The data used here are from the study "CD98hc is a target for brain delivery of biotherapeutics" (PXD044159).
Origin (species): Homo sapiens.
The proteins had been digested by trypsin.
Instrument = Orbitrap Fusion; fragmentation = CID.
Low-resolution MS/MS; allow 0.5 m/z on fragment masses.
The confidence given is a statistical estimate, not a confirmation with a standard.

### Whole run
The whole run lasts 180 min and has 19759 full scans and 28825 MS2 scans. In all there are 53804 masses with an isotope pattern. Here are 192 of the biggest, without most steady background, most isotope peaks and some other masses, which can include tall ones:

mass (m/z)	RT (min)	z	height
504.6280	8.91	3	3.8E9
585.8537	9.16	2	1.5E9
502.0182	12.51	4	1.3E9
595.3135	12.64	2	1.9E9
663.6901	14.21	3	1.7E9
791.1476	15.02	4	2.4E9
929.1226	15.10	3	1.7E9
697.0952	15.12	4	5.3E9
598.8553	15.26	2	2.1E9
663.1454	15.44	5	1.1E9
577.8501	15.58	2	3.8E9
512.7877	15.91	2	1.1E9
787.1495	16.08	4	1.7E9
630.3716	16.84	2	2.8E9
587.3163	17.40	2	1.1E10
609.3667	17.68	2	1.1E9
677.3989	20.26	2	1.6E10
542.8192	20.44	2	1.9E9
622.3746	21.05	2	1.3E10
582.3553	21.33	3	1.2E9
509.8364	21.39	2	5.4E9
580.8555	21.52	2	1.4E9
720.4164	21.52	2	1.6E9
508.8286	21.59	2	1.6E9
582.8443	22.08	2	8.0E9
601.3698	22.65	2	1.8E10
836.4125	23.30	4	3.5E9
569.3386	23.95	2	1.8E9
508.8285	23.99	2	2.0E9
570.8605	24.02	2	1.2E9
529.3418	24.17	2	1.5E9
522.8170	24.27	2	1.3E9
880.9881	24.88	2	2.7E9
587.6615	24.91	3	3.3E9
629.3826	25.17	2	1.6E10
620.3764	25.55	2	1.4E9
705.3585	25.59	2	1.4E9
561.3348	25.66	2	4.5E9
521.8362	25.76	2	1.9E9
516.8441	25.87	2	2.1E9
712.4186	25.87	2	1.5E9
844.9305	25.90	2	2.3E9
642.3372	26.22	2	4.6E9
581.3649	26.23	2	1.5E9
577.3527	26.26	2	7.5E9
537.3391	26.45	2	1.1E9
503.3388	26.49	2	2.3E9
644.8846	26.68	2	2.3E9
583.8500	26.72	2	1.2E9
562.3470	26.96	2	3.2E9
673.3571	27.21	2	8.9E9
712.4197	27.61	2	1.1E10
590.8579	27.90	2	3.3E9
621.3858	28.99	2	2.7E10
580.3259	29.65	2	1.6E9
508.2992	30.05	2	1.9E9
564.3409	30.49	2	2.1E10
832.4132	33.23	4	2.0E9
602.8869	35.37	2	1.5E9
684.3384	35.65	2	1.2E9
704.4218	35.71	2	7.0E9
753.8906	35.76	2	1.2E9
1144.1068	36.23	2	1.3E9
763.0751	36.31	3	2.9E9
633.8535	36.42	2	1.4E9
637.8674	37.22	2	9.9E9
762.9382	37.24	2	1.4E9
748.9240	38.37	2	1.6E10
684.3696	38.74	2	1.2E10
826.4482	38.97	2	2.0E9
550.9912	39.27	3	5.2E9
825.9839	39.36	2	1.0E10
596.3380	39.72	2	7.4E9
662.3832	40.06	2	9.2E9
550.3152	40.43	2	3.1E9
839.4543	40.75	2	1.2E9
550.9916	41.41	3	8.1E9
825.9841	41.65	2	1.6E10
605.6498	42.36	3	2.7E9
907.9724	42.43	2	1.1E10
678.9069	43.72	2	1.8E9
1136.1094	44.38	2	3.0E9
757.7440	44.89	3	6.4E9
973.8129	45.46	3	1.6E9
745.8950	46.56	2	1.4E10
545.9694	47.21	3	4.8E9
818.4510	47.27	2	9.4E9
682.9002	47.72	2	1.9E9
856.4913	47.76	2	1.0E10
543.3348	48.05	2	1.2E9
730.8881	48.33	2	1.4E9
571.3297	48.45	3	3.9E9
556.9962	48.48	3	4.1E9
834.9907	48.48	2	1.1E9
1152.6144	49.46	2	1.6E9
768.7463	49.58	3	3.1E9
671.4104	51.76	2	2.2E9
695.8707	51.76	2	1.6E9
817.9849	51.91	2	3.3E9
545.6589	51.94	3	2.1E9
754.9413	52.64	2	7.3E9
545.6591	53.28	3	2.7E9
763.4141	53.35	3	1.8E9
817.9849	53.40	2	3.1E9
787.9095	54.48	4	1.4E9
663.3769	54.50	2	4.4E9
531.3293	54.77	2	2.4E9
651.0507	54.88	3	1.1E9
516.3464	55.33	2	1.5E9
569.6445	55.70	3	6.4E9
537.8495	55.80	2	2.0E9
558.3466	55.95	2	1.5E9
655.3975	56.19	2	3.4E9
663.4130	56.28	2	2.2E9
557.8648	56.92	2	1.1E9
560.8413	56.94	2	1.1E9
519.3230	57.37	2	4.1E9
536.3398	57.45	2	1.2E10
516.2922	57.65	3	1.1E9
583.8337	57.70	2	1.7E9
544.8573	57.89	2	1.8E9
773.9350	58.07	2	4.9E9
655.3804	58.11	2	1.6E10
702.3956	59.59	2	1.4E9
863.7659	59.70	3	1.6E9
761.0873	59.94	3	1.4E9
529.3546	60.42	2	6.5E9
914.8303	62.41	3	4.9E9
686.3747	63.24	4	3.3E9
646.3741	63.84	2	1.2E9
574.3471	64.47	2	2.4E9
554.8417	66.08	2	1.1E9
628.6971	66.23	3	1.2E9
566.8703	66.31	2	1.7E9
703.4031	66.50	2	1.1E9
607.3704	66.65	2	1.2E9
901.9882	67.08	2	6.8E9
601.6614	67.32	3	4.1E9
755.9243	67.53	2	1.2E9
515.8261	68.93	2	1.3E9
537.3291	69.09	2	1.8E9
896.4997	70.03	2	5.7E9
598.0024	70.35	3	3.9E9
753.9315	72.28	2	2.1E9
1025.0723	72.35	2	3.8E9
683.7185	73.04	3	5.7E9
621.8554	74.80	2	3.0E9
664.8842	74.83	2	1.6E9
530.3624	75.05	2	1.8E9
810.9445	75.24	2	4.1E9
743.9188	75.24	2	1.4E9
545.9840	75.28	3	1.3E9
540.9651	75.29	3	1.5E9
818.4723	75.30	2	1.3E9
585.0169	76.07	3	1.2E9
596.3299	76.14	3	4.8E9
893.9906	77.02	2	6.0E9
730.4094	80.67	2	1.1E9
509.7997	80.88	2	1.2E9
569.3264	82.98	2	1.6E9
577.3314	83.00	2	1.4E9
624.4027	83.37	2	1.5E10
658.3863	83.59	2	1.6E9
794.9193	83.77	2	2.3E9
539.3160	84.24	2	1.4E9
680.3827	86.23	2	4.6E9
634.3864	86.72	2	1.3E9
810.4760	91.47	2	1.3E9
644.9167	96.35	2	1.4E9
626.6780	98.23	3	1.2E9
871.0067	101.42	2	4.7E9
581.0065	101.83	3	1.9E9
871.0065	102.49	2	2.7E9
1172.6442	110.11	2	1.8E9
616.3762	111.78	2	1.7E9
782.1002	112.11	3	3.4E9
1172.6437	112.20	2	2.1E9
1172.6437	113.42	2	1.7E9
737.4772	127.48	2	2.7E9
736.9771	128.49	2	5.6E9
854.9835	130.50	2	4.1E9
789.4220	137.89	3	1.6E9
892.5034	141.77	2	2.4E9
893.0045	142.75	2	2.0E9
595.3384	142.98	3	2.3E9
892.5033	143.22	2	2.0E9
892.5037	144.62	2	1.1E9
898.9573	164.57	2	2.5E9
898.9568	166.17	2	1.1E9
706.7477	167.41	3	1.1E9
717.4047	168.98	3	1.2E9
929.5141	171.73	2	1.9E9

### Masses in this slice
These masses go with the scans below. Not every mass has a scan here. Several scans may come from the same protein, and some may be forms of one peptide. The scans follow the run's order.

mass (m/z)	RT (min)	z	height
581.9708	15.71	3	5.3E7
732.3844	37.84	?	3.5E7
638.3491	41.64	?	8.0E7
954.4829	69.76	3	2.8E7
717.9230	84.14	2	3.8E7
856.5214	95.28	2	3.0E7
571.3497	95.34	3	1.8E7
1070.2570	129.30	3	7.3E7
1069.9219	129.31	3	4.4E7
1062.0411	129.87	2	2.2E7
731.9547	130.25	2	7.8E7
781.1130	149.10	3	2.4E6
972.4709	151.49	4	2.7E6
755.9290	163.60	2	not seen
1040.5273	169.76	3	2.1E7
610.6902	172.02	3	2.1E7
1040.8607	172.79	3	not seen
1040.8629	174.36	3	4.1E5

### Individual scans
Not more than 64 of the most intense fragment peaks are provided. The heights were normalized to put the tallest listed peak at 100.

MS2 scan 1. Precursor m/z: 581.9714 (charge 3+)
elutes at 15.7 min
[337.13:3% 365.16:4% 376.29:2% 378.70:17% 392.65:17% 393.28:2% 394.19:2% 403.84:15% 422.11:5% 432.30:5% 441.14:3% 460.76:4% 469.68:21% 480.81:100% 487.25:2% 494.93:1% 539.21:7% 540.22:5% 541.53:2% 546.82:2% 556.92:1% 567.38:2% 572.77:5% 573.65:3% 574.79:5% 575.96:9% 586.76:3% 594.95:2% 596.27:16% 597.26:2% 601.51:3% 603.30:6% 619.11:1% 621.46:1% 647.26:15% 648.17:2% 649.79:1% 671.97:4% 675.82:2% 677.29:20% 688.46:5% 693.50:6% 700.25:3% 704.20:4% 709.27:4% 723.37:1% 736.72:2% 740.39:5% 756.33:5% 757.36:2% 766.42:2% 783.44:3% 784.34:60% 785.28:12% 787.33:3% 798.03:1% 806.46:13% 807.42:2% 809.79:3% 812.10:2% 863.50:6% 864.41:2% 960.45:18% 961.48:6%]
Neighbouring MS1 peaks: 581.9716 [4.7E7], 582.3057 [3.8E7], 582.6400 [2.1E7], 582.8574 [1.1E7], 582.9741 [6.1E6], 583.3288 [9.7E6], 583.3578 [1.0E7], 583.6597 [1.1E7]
Call: (tmt)-DGTSGHPGPIGPP(ox)GPR - medium
Protein: Collagen alpha-1(III) chain (COL3A1, P02461), if the peptide is right
Assigned peaks: 392.65 (b6^2+), 403.84 (y8^2+), 441.14 (b7^2+), 469.68 (b8^2+), 480.81 (y10^2+), 539.21 (y5), 574.79 (b10^2+), 575.96 (precursor-H2O^3+), 596.27 (y6), 597.26 (y6 13C), 603.30 (b11^2+), 647.26 (b5), 648.17 (b5 13C), 671.97 (y14^2+), 709.27 (y7), 766.42 (b6-H2O), 784.34 (b6), 806.46 (y8), 807.42 (y8 13C), 863.50 (y9), 864.41 (y9 13C), 960.45 (y10), 961.48 (y10 13C)

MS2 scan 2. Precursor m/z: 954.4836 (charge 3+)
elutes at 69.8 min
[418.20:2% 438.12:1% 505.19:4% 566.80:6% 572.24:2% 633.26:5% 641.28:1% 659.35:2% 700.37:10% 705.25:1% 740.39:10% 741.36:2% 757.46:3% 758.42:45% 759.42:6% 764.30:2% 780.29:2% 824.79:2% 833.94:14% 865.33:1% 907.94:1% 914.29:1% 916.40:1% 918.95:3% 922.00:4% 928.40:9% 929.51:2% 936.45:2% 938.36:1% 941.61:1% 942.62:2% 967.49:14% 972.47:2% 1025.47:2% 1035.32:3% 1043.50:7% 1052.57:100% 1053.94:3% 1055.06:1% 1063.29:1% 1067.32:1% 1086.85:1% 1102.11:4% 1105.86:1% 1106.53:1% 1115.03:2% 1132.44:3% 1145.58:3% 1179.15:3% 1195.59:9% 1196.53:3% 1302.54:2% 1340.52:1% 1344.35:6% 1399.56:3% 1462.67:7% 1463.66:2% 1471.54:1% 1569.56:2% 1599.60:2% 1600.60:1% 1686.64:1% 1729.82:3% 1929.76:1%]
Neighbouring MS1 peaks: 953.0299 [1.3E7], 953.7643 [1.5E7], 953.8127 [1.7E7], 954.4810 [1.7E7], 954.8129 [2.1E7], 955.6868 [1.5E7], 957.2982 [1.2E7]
Call: (tmt)-QTISVP(ox)GPP(ox)GPP(ox)GPP(ox)GPP(ox)GTMGASSGVR - medium
Protein: Collagen alpha-1(XVIII) chain (COL18A1, P39060), if the peptide is right
Assigned peaks: 505.19 (y5), 566.80 (y12^2+), 572.24 (b3), 633.26 (y7), 659.35 (b4), 700.37 (y15^2+), 740.39 (b5-H2O), 741.36 (b5-H2O 13C), 758.42 (b5), 759.42 (b5 13C), 764.30 (y8), 833.94 (y18^2+), 918.95 (y20^2+), 928.40 (b7), 929.51 (b7 13C), 967.49 (y21^2+), 1025.47 (b8), 1035.32 (y11), 1043.50 (y23-H2O^2+), 1052.57 (y23^2+), 1102.11 (y24^2+), 1132.44 (y12), 1145.58 (y25^2+), 1179.15 (b23^2+), 1195.59 (b10), 1196.53 (b10 13C), 1302.54 (y14), 1344.35 (b27^2+), 1399.56 (y15), 1462.67 (b13), 1463.66 (b13 13C), 1729.82 (b16)

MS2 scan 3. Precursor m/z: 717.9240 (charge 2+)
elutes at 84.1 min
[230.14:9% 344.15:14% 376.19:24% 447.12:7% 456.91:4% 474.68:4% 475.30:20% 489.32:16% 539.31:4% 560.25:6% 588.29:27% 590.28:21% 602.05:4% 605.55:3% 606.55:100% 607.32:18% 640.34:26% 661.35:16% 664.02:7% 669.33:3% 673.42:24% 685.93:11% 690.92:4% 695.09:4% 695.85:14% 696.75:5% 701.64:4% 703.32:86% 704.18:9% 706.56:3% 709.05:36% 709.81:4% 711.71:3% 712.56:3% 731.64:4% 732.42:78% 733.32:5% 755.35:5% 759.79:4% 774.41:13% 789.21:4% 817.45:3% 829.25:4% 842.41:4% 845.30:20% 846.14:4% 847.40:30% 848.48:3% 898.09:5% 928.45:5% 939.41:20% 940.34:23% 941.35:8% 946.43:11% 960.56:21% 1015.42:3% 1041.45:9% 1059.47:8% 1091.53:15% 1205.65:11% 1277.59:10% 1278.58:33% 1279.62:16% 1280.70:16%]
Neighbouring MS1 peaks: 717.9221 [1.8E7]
Call: (tmt)-NMIDAATLK(tmt) - high
Protein: Fibrinogen gamma chain (FGG, P02679)
Assigned peaks: 344.15 (b1), 376.19 (y1), 447.12 (a2), 475.30 (b2), 489.32 (y2), 560.25 (a3), 588.29 (b3), 590.28 (y3), 661.35 (y4), 703.32 (b4), 704.18 (b4 13C), 709.05 (precursor-H2O^2+), 732.42 (y5), 733.32 (y5 13C), 774.41 (b5), 817.45 (a6), 845.30 (b6), 846.14 (b6 13C), 847.40 (y6), 848.48 (y6 13C), 928.45 (b7-H2O), 946.43 (b7), 960.56 (y7), 1041.45 (b8-H2O), 1059.47 (b8), 1091.53 (y8)

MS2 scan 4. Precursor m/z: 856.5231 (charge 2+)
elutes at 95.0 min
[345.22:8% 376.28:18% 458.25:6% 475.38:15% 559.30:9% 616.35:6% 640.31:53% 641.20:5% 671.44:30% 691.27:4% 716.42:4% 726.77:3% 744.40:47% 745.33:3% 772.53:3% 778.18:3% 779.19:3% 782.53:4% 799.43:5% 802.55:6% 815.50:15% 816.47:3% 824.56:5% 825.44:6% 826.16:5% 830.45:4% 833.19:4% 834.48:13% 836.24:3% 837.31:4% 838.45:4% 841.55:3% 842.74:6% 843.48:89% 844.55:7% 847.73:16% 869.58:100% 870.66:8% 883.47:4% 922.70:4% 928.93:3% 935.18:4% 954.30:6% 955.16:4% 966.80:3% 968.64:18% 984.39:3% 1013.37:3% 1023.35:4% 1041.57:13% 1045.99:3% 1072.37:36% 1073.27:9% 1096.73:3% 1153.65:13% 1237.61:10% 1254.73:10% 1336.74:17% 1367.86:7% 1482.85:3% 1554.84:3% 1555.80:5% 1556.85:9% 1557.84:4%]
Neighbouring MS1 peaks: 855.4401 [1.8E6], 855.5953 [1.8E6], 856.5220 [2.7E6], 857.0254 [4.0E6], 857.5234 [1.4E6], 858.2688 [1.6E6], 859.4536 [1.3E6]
Call: (tmt)-DLTGQVPTPVVK(tmt) - high
Protein: Microtubule-associated protein 1B (MAP1B, P46821)
Assigned peaks: 345.22 (b1), 376.28 (y1), 458.25 (b2), 475.38 (y2), 559.30 (b3), 616.35 (b4), 671.44 (y4), 716.42 (a5), 744.40 (b5), 745.33 (b5 13C), 772.53 (y5), 815.50 (a6), 825.44 (b6-H2O), 843.48 (b6), 844.55 (b6 13C), 847.73 (precursor-H2O^2+), 869.58 (y6), 870.66 (y6 13C), 968.64 (y7), 1041.57 (b8), 1096.73 (y8), 1153.65 (y9), 1237.61 (b10), 1254.73 (y10), 1336.74 (b11), 1367.86 (y11)

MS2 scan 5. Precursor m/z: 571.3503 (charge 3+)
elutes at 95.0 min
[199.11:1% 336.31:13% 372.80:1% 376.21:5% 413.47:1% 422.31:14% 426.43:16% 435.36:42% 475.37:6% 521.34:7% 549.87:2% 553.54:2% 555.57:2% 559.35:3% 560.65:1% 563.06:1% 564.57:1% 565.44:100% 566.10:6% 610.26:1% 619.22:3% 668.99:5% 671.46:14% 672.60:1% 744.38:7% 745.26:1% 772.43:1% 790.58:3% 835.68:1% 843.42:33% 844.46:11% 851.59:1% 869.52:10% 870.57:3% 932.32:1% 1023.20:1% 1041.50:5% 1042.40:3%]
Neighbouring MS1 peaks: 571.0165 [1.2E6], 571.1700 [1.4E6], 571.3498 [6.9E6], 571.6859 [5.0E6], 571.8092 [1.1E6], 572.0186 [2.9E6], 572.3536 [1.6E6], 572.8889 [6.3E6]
Same neutral mass as scan 4, at another charge and at about the same time. Recurring here: that scan's b3, b5, b6, b8, y1, y2, y4 and y6.
Call: (tmt)-DLTGQVPTPVVK(tmt) - high
Protein: Microtubule-associated protein 1B (MAP1B, P46821)
Assigned peaks: 336.31 (y4^2+), 376.21 (y1), 422.31 (b6^2+), 426.43 (y6-H2O^2+), 435.36 (y6^2+), 475.37 (y2), 521.34 (b8^2+), 559.35 (b3), 565.44 (precursor-H2O^3+), 668.99 (b11^2+), 671.46 (y4), 672.60 (y4 13C), 744.38 (b5), 745.26 (b5 13C), 843.42 (b6), 844.46 (b6 13C), 869.52 (y6), 870.57 (y6 13C), 1041.50 (b8), 1042.40 (b8 13C)

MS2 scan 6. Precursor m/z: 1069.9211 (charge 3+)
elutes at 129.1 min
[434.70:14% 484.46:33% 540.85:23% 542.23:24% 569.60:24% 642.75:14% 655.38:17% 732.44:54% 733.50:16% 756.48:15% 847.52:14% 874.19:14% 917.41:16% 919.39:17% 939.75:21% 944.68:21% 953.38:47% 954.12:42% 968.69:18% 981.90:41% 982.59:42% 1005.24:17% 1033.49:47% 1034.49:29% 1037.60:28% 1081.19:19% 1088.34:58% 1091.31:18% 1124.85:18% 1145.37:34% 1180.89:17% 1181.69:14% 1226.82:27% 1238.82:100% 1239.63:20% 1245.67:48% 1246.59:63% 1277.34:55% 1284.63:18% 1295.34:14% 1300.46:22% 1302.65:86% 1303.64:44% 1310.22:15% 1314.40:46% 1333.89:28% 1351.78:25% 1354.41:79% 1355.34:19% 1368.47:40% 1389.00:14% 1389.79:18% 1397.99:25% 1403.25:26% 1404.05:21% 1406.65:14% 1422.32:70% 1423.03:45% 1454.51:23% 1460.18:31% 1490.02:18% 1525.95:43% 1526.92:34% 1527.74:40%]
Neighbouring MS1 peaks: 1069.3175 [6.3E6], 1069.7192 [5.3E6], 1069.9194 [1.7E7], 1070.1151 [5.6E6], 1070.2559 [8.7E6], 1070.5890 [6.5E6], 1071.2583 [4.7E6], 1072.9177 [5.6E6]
Call: (tmt)-AIQLTYNPDESSK(tmt)PNMIDAATLK(tmt) - high
Protein: Fibrinogen gamma chain (FGG, P02679)
Assigned peaks: 542.23 (b3), 655.38 (b4), 732.44 (y5), 733.50 (y5 13C), 756.48 (b5), 847.52 (y6), 874.19 (y12^2+), 917.41 (y13^2+), 919.39 (b6), 944.68 (b13-H2O^2+), 953.38 (b13^2+), 981.90 (y14^2+), 1033.49 (b7), 1034.49 (b7 13C), 1088.34 (y16^2+), 1124.85 (b16^2+), 1145.37 (y17^2+), 1180.89 (b17^2+), 1226.82 (y18^2+), 1238.82 (b18^2+), 1245.67 (b9), 1277.34 (y19^2+), 1284.63 (y10-H2O), 1302.65 (y10), 1303.64 (y10 13C), 1333.89 (y20^2+), 1397.99 (y21^2+), 1454.51 (y22^2+)

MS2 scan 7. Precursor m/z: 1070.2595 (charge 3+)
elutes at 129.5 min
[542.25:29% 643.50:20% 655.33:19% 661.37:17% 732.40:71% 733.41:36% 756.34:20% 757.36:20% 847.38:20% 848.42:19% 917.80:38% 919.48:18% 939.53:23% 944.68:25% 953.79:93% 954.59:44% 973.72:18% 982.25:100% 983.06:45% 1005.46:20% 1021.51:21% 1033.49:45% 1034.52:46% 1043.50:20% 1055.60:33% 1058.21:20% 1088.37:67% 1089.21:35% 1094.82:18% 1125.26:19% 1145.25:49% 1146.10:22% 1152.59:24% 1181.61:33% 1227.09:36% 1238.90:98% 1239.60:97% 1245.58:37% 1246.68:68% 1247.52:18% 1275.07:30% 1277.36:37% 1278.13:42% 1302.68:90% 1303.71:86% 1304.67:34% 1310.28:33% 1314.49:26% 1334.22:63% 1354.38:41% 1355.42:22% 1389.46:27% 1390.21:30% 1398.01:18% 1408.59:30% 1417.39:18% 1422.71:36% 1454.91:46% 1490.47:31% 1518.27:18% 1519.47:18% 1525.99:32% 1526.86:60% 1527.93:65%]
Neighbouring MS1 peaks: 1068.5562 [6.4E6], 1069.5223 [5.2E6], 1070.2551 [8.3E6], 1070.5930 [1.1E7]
Call: (tmt)-AIQLTYN(deam)PDESSK(tmt)PNMIDAATLK(tmt) - low; alternatively (tmt)-AIQLTYNPDESSK(tmt)PN(deam)MIDAATLK(tmt) - very low
Protein: Fibrinogen gamma chain (FGG, P02679), if the peptide is right
Assigned peaks (top candidate): 542.25 (b3), 655.33 (b4), 661.37 (y4), 732.40 (y5), 733.41 (y5 13C), 756.34 (b5), 847.38 (y6), 917.80 (y13^2+), 919.48 (b6), 953.79 (b13^2+), 982.25 (y14^2+), 1034.52 (b7), 1088.37 (y16^2+), 1125.26 (b16^2+), 1181.61 (b17^2+), 1227.09 (y18^2+), 1238.90 (b18^2+), 1246.68 (b9), 1247.52 (b9 13C), 1275.07 (b19^2+), 1278.13 (y19^2+), 1302.68 (y10), 1303.71 (y10 13C), 1310.28 (b20^2+), 1334.22 (y20^2+), 1398.01 (y21^2+), 1417.39 (b22^2+), 1454.91 (y22^2+)

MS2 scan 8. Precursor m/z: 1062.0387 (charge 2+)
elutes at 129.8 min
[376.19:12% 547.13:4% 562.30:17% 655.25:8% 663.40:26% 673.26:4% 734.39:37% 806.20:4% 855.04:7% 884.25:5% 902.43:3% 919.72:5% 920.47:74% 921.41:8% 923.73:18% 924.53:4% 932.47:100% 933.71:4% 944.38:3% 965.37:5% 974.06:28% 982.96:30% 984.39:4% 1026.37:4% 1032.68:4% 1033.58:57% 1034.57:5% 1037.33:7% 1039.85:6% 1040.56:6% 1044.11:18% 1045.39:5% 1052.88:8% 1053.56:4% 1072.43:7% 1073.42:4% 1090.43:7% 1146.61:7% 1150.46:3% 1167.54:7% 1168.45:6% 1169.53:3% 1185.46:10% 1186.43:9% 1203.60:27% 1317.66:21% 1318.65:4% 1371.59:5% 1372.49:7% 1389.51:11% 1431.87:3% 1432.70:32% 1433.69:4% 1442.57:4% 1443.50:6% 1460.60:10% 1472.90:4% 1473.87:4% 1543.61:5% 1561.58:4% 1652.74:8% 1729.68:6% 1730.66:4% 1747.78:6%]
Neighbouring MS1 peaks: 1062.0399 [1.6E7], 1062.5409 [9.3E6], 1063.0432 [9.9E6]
Call: ASTPNGYDNGIIWATWK(tmt) - high
Protein: Fibrinogen gamma chain (FGG, P02679)
Assigned peaks: 376.19 (y1), 562.30 (y2), 663.40 (y3), 673.26 (b7-H2O), 734.39 (y4), 806.20 (b8), 920.47 (y5), 921.41 (y5 13C), 932.47 (y14^2+), 974.06 (y15-H2O^2+), 982.96 (y15^2+), 1026.37 (y16^2+), 1033.58 (y6), 1034.57 (y6 13C), 1072.43 (b11-H2O), 1090.43 (b11), 1146.61 (y7), 1185.46 (b12-H2O), 1203.60 (y8), 1317.66 (y9), 1318.65 (y9 13C), 1371.59 (b13-H2O), 1372.49 (b13-NH3), 1389.51 (b13), 1432.70 (y10), 1433.69 (y10 13C), 1442.57 (b14-H2O), 1443.50 (b14-NH3), 1460.60 (b14), 1543.61 (b15-H2O), 1561.58 (b15), 1652.74 (y12), 1729.68 (b16-H2O), 1747.78 (b16)

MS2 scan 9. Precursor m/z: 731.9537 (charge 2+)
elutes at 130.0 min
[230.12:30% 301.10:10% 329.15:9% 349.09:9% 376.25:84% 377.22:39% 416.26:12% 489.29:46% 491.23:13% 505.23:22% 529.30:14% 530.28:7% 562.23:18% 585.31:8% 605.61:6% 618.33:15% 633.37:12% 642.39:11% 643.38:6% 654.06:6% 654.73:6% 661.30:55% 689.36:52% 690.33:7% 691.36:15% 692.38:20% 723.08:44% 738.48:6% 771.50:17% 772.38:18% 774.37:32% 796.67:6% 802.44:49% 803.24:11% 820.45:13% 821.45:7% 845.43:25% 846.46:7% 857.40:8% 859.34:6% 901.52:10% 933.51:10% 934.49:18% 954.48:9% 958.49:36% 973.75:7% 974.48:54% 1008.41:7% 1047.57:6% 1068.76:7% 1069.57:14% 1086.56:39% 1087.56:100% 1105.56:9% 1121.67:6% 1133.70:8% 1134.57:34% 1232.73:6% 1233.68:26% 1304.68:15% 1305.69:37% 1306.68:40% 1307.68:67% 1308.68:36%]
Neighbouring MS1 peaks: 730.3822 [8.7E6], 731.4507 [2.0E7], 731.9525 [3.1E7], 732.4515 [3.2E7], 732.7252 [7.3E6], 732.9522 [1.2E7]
Call: (tmt)-FQGVIAELK(tmt) - high
Protein: Collagen alpha-1(XVIII) chain (COL18A1, P39060)
Assigned peaks: 349.09 (a1), 376.25 (y1), 489.29 (y2), 505.23 (b2), 562.23 (b3), 618.33 (y3), 633.37 (a4), 661.30 (b4), 689.36 (y4), 690.33 (y4 13C), 723.08 (precursor-H2O^2+), 774.37 (b5), 802.44 (y5), 803.24 (y5 13C), 845.43 (b6), 846.46 (b6 13C), 901.52 (y6), 958.49 (y7), 974.48 (b7), 1069.57 (b8-H2O or y8-NH3), 1086.56 (y8), 1087.56 (b8)

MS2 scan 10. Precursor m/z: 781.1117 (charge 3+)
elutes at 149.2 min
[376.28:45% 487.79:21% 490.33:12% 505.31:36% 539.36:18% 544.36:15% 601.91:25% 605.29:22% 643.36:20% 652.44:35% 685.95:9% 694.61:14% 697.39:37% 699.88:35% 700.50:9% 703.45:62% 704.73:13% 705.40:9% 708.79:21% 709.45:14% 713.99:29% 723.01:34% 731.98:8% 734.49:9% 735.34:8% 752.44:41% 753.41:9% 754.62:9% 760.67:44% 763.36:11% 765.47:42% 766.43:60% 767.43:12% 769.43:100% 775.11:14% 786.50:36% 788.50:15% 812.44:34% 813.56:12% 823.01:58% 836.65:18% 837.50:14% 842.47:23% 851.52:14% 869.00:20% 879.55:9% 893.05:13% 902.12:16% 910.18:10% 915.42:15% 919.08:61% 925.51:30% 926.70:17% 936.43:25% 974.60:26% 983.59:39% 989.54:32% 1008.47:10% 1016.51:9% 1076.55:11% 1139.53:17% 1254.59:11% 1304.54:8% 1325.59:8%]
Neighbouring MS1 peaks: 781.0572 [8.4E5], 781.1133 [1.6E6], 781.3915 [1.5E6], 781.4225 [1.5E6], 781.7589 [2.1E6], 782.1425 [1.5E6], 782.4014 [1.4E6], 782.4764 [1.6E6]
Call: (tmt)-TPAPLQHLDTLLDGTYK(tmt) - high
Protein: Protein PTHB1 (BBS9, Q3SYG4)
Assigned peaks: 376.28 (y1), 487.79 (b7^2+), 539.36 (y2), 544.36 (b8^2+), 601.91 (b9^2+), 643.36 (b10-H2O^2+), 652.44 (b10^2+), 697.39 (y4), 699.88 (b11-H2O^2+), 708.79 (b11^2+), 709.45 (b5), 765.47 (b12^2+), 775.11 (precursor-H2O^3+), 812.44 (y5), 813.56 (y5 13C), 823.01 (b13^2+), 842.47 (b14-H2O^2+), 851.52 (b14^2+), 893.05 (b15-H2O^2+), 902.12 (b15^2+), 925.51 (y6), 926.70 (y6 13C), 974.60 (b7), 983.59 (b16^2+), 1139.53 (y8), 1254.59 (y9)

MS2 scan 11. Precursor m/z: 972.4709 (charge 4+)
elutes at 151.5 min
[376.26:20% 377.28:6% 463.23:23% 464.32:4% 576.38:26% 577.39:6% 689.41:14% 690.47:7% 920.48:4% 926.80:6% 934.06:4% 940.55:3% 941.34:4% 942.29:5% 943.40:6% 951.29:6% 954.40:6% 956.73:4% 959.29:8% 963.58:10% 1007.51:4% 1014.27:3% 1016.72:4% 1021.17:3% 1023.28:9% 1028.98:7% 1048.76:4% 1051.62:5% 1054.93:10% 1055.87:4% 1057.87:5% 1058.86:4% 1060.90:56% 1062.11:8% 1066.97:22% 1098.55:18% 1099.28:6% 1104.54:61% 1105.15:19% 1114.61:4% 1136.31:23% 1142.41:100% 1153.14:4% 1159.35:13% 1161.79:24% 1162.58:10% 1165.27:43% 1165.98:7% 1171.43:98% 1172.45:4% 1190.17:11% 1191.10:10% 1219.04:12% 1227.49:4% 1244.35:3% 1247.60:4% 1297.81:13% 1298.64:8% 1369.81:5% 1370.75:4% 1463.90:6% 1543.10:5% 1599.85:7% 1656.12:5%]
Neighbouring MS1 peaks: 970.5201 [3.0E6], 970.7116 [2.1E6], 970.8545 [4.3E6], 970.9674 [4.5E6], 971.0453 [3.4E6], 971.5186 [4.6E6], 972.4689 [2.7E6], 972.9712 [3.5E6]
Call: (tmt)-EC(cam)EN(deam)C(cam)DC(cam)LQGFQLTHSLGGGTGSGMGTLLISK(tmt) - very low; alternatively (tmt)-EC(cam)ENC(cam)DC(cam)LQGFQ(deam)LTHSLGGGTGSGMGTLLISK(tmt) - very low; alternatively (tmt)-EC(cam)ENC(cam)DC(cam)LQ(deam)GFQLTHSLGGGTGSGMGTLLISK(tmt) - very low; alternatively (tmt)-EC(cam)ENC(cam)DC(cam)LQGFQLTHSLGGGTGSGMGTLLISK(tmt) via the M+1 peak - very low
Protein: Tubulin beta-3 chain (TUBB3, Q13509)
Assigned peaks (top candidate): 376.26 (y1), 377.28 (y1 13C), 463.23 (y2), 464.32 (y2 13C), 576.38 (y3), 577.39 (y3 13C), 689.41 (y4), 690.47 (y4 13C), 1153.14 (b17-H2O^2+), 1161.79 (b17^2+), 1219.04 (b19^2+), 1247.60 (b20^2+), 1297.81 (b21^2+), 1543.10 (b27^2+), 1599.85 (b28^2+), 1656.12 (b29^2+)

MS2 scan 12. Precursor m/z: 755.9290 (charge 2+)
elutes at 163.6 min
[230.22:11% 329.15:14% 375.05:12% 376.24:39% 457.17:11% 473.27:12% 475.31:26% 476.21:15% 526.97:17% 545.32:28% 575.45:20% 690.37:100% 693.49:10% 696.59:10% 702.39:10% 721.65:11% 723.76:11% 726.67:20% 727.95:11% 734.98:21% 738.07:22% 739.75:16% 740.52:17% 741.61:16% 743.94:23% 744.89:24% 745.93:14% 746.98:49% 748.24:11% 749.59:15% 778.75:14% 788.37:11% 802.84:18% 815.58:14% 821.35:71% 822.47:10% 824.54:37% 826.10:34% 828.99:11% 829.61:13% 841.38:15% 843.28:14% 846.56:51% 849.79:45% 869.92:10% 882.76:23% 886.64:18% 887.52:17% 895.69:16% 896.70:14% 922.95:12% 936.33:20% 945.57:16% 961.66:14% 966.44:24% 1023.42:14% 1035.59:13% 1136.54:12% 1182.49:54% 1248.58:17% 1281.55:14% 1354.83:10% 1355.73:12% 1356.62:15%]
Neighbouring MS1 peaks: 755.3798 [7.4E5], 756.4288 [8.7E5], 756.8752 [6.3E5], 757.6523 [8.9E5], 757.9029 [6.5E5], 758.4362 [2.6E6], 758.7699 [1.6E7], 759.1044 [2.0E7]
Call: (tmt)-VFVDFEGISLR - high
Protein: Histone-lysine N-methyltransferase 2A (KMT2A, Q03164)
Assigned peaks: 329.15 (b1), 375.05 (y3), 476.21 (b2), 545.32 (y5), 575.45 (b3), 690.37 (b4), 746.98 (precursor-H2O^2+), 821.35 (y7), 822.47 (y7 13C), 936.33 (y8), 966.44 (b6), 1023.42 (b7), 1035.59 (y9), 1136.54 (b8), 1182.49 (y10)

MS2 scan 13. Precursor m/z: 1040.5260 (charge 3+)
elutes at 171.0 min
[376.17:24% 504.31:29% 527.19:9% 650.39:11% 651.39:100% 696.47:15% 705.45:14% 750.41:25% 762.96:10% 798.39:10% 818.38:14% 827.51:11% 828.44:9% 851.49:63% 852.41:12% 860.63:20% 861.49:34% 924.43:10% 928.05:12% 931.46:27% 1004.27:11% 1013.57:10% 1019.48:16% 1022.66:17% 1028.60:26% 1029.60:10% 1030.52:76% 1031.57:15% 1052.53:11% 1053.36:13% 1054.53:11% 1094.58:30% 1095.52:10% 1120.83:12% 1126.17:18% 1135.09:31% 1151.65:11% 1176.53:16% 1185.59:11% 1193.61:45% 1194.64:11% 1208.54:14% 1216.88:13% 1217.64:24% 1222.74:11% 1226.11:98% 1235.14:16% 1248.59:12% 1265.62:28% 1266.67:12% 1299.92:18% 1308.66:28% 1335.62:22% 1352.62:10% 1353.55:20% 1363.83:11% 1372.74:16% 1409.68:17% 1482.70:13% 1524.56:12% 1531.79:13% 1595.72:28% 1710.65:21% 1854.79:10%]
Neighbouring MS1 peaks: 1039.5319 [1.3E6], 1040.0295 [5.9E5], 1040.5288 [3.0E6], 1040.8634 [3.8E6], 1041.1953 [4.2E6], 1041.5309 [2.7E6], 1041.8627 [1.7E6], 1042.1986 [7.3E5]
Call: (tmt)-ANQQFLVYC(cam)EIDGSGNGWTVFQK(tmt) - high
Protein: Fibrinogen gamma chain (FGG, P02679)
Assigned peaks: 376.17 (y1), 504.31 (y2), 651.39 (y3), 696.47 (y11-H2O^2+), 705.45 (y11^2+), 750.41 (y4), 762.96 (y12^2+), 798.39 (b11^2+), 818.38 (b5), 851.49 (y5), 852.41 (y5 13C), 928.05 (b14^2+), 931.46 (b6), 1013.57 (b16^2+ or b7-NH3), 1019.48 (y6-H2O), 1030.52 (b7), 1031.57 (b7 13C), 1094.58 (y7), 1095.52 (y7 13C), 1126.17 (b18-H2O^2+), 1135.09 (b18^2+), 1151.65 (y18^2+), 1176.53 (b8-NH3 or b19-H2O^2+), 1185.59 (b19^2+), 1193.61 (b8), 1194.64 (b8 13C), 1208.54 (y8), 1226.11 (b20-H2O^2+), 1235.14 (b20^2+), 1248.59 (y9-NH3), 1265.62 (y9), 1266.67 (y9 13C), 1308.66 (b21^2+), 1335.62 (b9-H2O or y10-NH3), 1352.62 (y10), 1353.55 (b9 or y21^2+), 1363.83 (b22-H2O^2+), 1372.74 (b22^2+), 1409.68 (y11), 1482.70 (b10), 1524.56 (y12), 1595.72 (b11), 1710.65 (b12), 1854.79 (b14)

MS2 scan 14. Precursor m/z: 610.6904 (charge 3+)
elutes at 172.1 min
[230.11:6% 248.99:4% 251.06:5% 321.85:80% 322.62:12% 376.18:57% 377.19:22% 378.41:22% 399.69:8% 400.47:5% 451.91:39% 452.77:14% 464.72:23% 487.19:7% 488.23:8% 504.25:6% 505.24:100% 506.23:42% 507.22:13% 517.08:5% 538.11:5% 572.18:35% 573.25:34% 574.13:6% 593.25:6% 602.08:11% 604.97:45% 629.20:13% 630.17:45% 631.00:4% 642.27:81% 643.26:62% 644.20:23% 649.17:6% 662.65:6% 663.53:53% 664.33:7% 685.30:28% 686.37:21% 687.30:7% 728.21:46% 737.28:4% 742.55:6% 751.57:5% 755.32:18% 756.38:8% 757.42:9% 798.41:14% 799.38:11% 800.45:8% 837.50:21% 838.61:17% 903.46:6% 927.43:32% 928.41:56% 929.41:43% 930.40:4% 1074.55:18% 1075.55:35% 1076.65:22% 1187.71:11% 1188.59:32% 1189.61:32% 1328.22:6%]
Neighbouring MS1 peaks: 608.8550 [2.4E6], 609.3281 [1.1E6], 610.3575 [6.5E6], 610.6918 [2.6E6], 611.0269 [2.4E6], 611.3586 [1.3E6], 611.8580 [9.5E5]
Call: (tmt)-VQDLLEFLHEK(tmt) via the M+1 peak - very low; alternatively (tmt)-VQ(deam)DLLEFLHEK(tmt) - very low
Protein: Triple functional domain protein (TRIO, O75962), if the peptide is right
Assigned peaks (top candidate): 321.85 (y3^2+), 376.18 (y1), 399.69 (b5^2+), 451.91 (y5^2+), 464.72 (b6^2+), 487.19 (y2-H2O), 488.23 (y2-NH3), 505.24 (y2), 506.23 (y2 13C), 572.18 (b3), 629.20 (y8^2+), 642.27 (y3), 662.65 (b9^2+), 685.30 (b4), 737.28 (y4-H2O), 755.32 (y4), 756.38 (y4 13C), 798.41 (b5), 927.43 (b6), 1074.55 (b7), 1187.71 (b8)

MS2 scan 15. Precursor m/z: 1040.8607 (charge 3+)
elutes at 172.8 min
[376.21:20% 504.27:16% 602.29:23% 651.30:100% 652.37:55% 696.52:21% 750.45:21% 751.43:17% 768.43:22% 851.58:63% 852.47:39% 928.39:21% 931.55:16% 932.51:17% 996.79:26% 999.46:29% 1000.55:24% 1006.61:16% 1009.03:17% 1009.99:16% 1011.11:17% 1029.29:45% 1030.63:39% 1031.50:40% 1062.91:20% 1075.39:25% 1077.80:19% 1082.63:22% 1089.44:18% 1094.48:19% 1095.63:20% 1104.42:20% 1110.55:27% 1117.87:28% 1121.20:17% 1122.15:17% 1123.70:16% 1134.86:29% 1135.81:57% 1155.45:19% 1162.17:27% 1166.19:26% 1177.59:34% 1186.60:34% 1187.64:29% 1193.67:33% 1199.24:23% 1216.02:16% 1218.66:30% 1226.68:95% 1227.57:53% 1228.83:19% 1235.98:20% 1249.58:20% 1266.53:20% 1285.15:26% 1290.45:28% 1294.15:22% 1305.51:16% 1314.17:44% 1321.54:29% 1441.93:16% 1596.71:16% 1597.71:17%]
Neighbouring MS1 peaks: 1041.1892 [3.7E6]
Against scan 13, the neutral mass is about 1.00 Da heavier. Recurring here: scan 13's b8, b14^2+, y1, y2, y3, y4, y5 and y7.
Call: (tmt)-ANQQFLVYC(cam)EIDGSGN(deam)GWTVFQK(tmt) - medium; alternatively (tmt)-ANQQFLVYC(cam)EIDGSGNGWTVFQK(tmt) via the M+1 peak - very low
Protein: Fibrinogen gamma chain (FGG, P02679), if the peptide is right
Assigned peaks (top candidate): 376.21 (y1), 504.27 (y2), 651.30 (y3), 652.37 (y3 13C), 750.45 (y4), 851.58 (y5), 852.47 (y5 13C), 928.39 (b14^2+), 931.55 (b6), 1030.63 (b7), 1094.48 (y7), 1095.63 (y17^2+), 1135.81 (b18^2+), 1193.67 (b8), 1226.68 (b20-H2O^2+), 1235.98 (b20^2+), 1249.58 (y9-NH3), 1266.53 (y9)

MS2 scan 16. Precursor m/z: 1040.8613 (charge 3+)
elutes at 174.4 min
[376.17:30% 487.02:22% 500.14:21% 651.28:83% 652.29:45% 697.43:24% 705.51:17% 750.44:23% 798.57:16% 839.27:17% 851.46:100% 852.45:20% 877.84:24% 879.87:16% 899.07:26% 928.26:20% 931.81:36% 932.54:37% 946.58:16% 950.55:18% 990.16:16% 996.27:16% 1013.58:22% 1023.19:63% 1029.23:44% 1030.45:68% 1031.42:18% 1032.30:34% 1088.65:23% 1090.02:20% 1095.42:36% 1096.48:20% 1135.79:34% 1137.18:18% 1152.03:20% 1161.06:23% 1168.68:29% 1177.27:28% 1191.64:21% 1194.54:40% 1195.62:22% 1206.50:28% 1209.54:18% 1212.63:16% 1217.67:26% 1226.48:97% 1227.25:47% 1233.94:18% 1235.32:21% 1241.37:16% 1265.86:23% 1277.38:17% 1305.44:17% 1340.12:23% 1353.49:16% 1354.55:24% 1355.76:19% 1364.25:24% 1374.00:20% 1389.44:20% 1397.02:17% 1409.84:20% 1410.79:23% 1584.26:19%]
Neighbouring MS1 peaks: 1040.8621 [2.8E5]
Call: (tmt)-ANQQFLVYC(cam)EIDGSGNGWTVFQK(tmt) via the M+1 peak - medium
Protein: Fibrinogen gamma chain (FGG, P02679), if the peptide is right
Assigned peaks: 376.17 (y1), 651.28 (y3), 652.29 (y3 13C), 705.51 (y11^2+), 750.44 (y4), 798.57 (b11^2+), 851.46 (y5), 852.45 (y5 13C), 928.26 (b14^2+), 1013.58 (b16^2+ or b7-NH3), 1030.45 (b7), 1031.42 (b7 13C), 1095.42 (y17^2+), 1152.03 (y18^2+), 1191.64 (y8-NH3), 1235.32 (b20^2+), 1265.86 (y9), 1353.49 (b9 or y21^2+), 1409.84 (y11 or y22^2+)

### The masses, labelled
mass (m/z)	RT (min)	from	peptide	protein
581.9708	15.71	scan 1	(tmt)-DGTSGHPGPIGPP(ox)GPR (uncertain)	COL3A1, if the peptide is right
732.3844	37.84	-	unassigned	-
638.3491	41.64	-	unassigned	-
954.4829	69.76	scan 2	(tmt)-QTISVP(ox)GPP(ox)GPP(ox)GPP(ox)GPP(ox)GTMGASSGVR (uncertain)	COL18A1, if the peptide is right
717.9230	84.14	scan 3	(tmt)-NMIDAATLK(tmt)	FGG
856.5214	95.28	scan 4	(tmt)-DLTGQVPTPVVK(tmt)	MAP1B
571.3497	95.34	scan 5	(tmt)-DLTGQVPTPVVK(tmt)	MAP1B
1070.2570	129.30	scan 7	(tmt)-AIQLTYN(deam)PDESSK(tmt)PNMIDAATLK(tmt) (only a guess)	FGG, if the peptide is right
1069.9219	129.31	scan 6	(tmt)-AIQLTYNPDESSK(tmt)PNMIDAATLK(tmt)	FGG
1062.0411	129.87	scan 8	ASTPNGYDNGIIWATWK(tmt)	FGG
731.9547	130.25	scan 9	(tmt)-FQGVIAELK(tmt)	COL18A1
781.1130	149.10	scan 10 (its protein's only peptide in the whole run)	(tmt)-TPAPLQHLDTLLDGTYK(tmt)	BBS9 (rests on one peptide)
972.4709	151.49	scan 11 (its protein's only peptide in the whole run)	(tmt)-EC(cam)EN(deam)C(cam)DC(cam)LQGFQLTHSLGGGTGSGMGTLLISK(tmt) (modification uncertain)	TUBB3 (rests on one peptide)
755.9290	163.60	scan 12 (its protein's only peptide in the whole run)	(tmt)-VFVDFEGISLR	KMT2A (rests on one peptide)
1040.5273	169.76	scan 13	(tmt)-ANQQFLVYC(cam)EIDGSGNGWTVFQK(tmt)	FGG
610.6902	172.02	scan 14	(tmt)-VQDLLEFLHEK(tmt) via the M+1 peak (only a guess)	TRIO, if the peptide is right
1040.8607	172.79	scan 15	(tmt)-ANQQFLVYC(cam)EIDGSGN(deam)GWTVFQK(tmt) (uncertain)	FGG, if the peptide is right
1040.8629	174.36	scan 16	(tmt)-ANQQFLVYC(cam)EIDGSGNGWTVFQK(tmt) via the M+1 peak (uncertain)	FGG, if the peptide is right

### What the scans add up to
- Scans 3, 6, 8 and 13: 4 peptides of Fibrinogen gamma chain (FGG, P02679). These scans cover residues 89-111, 200-222 and 383-399 of its 453 residues. Scans 7, 15 and 16 may belong here too.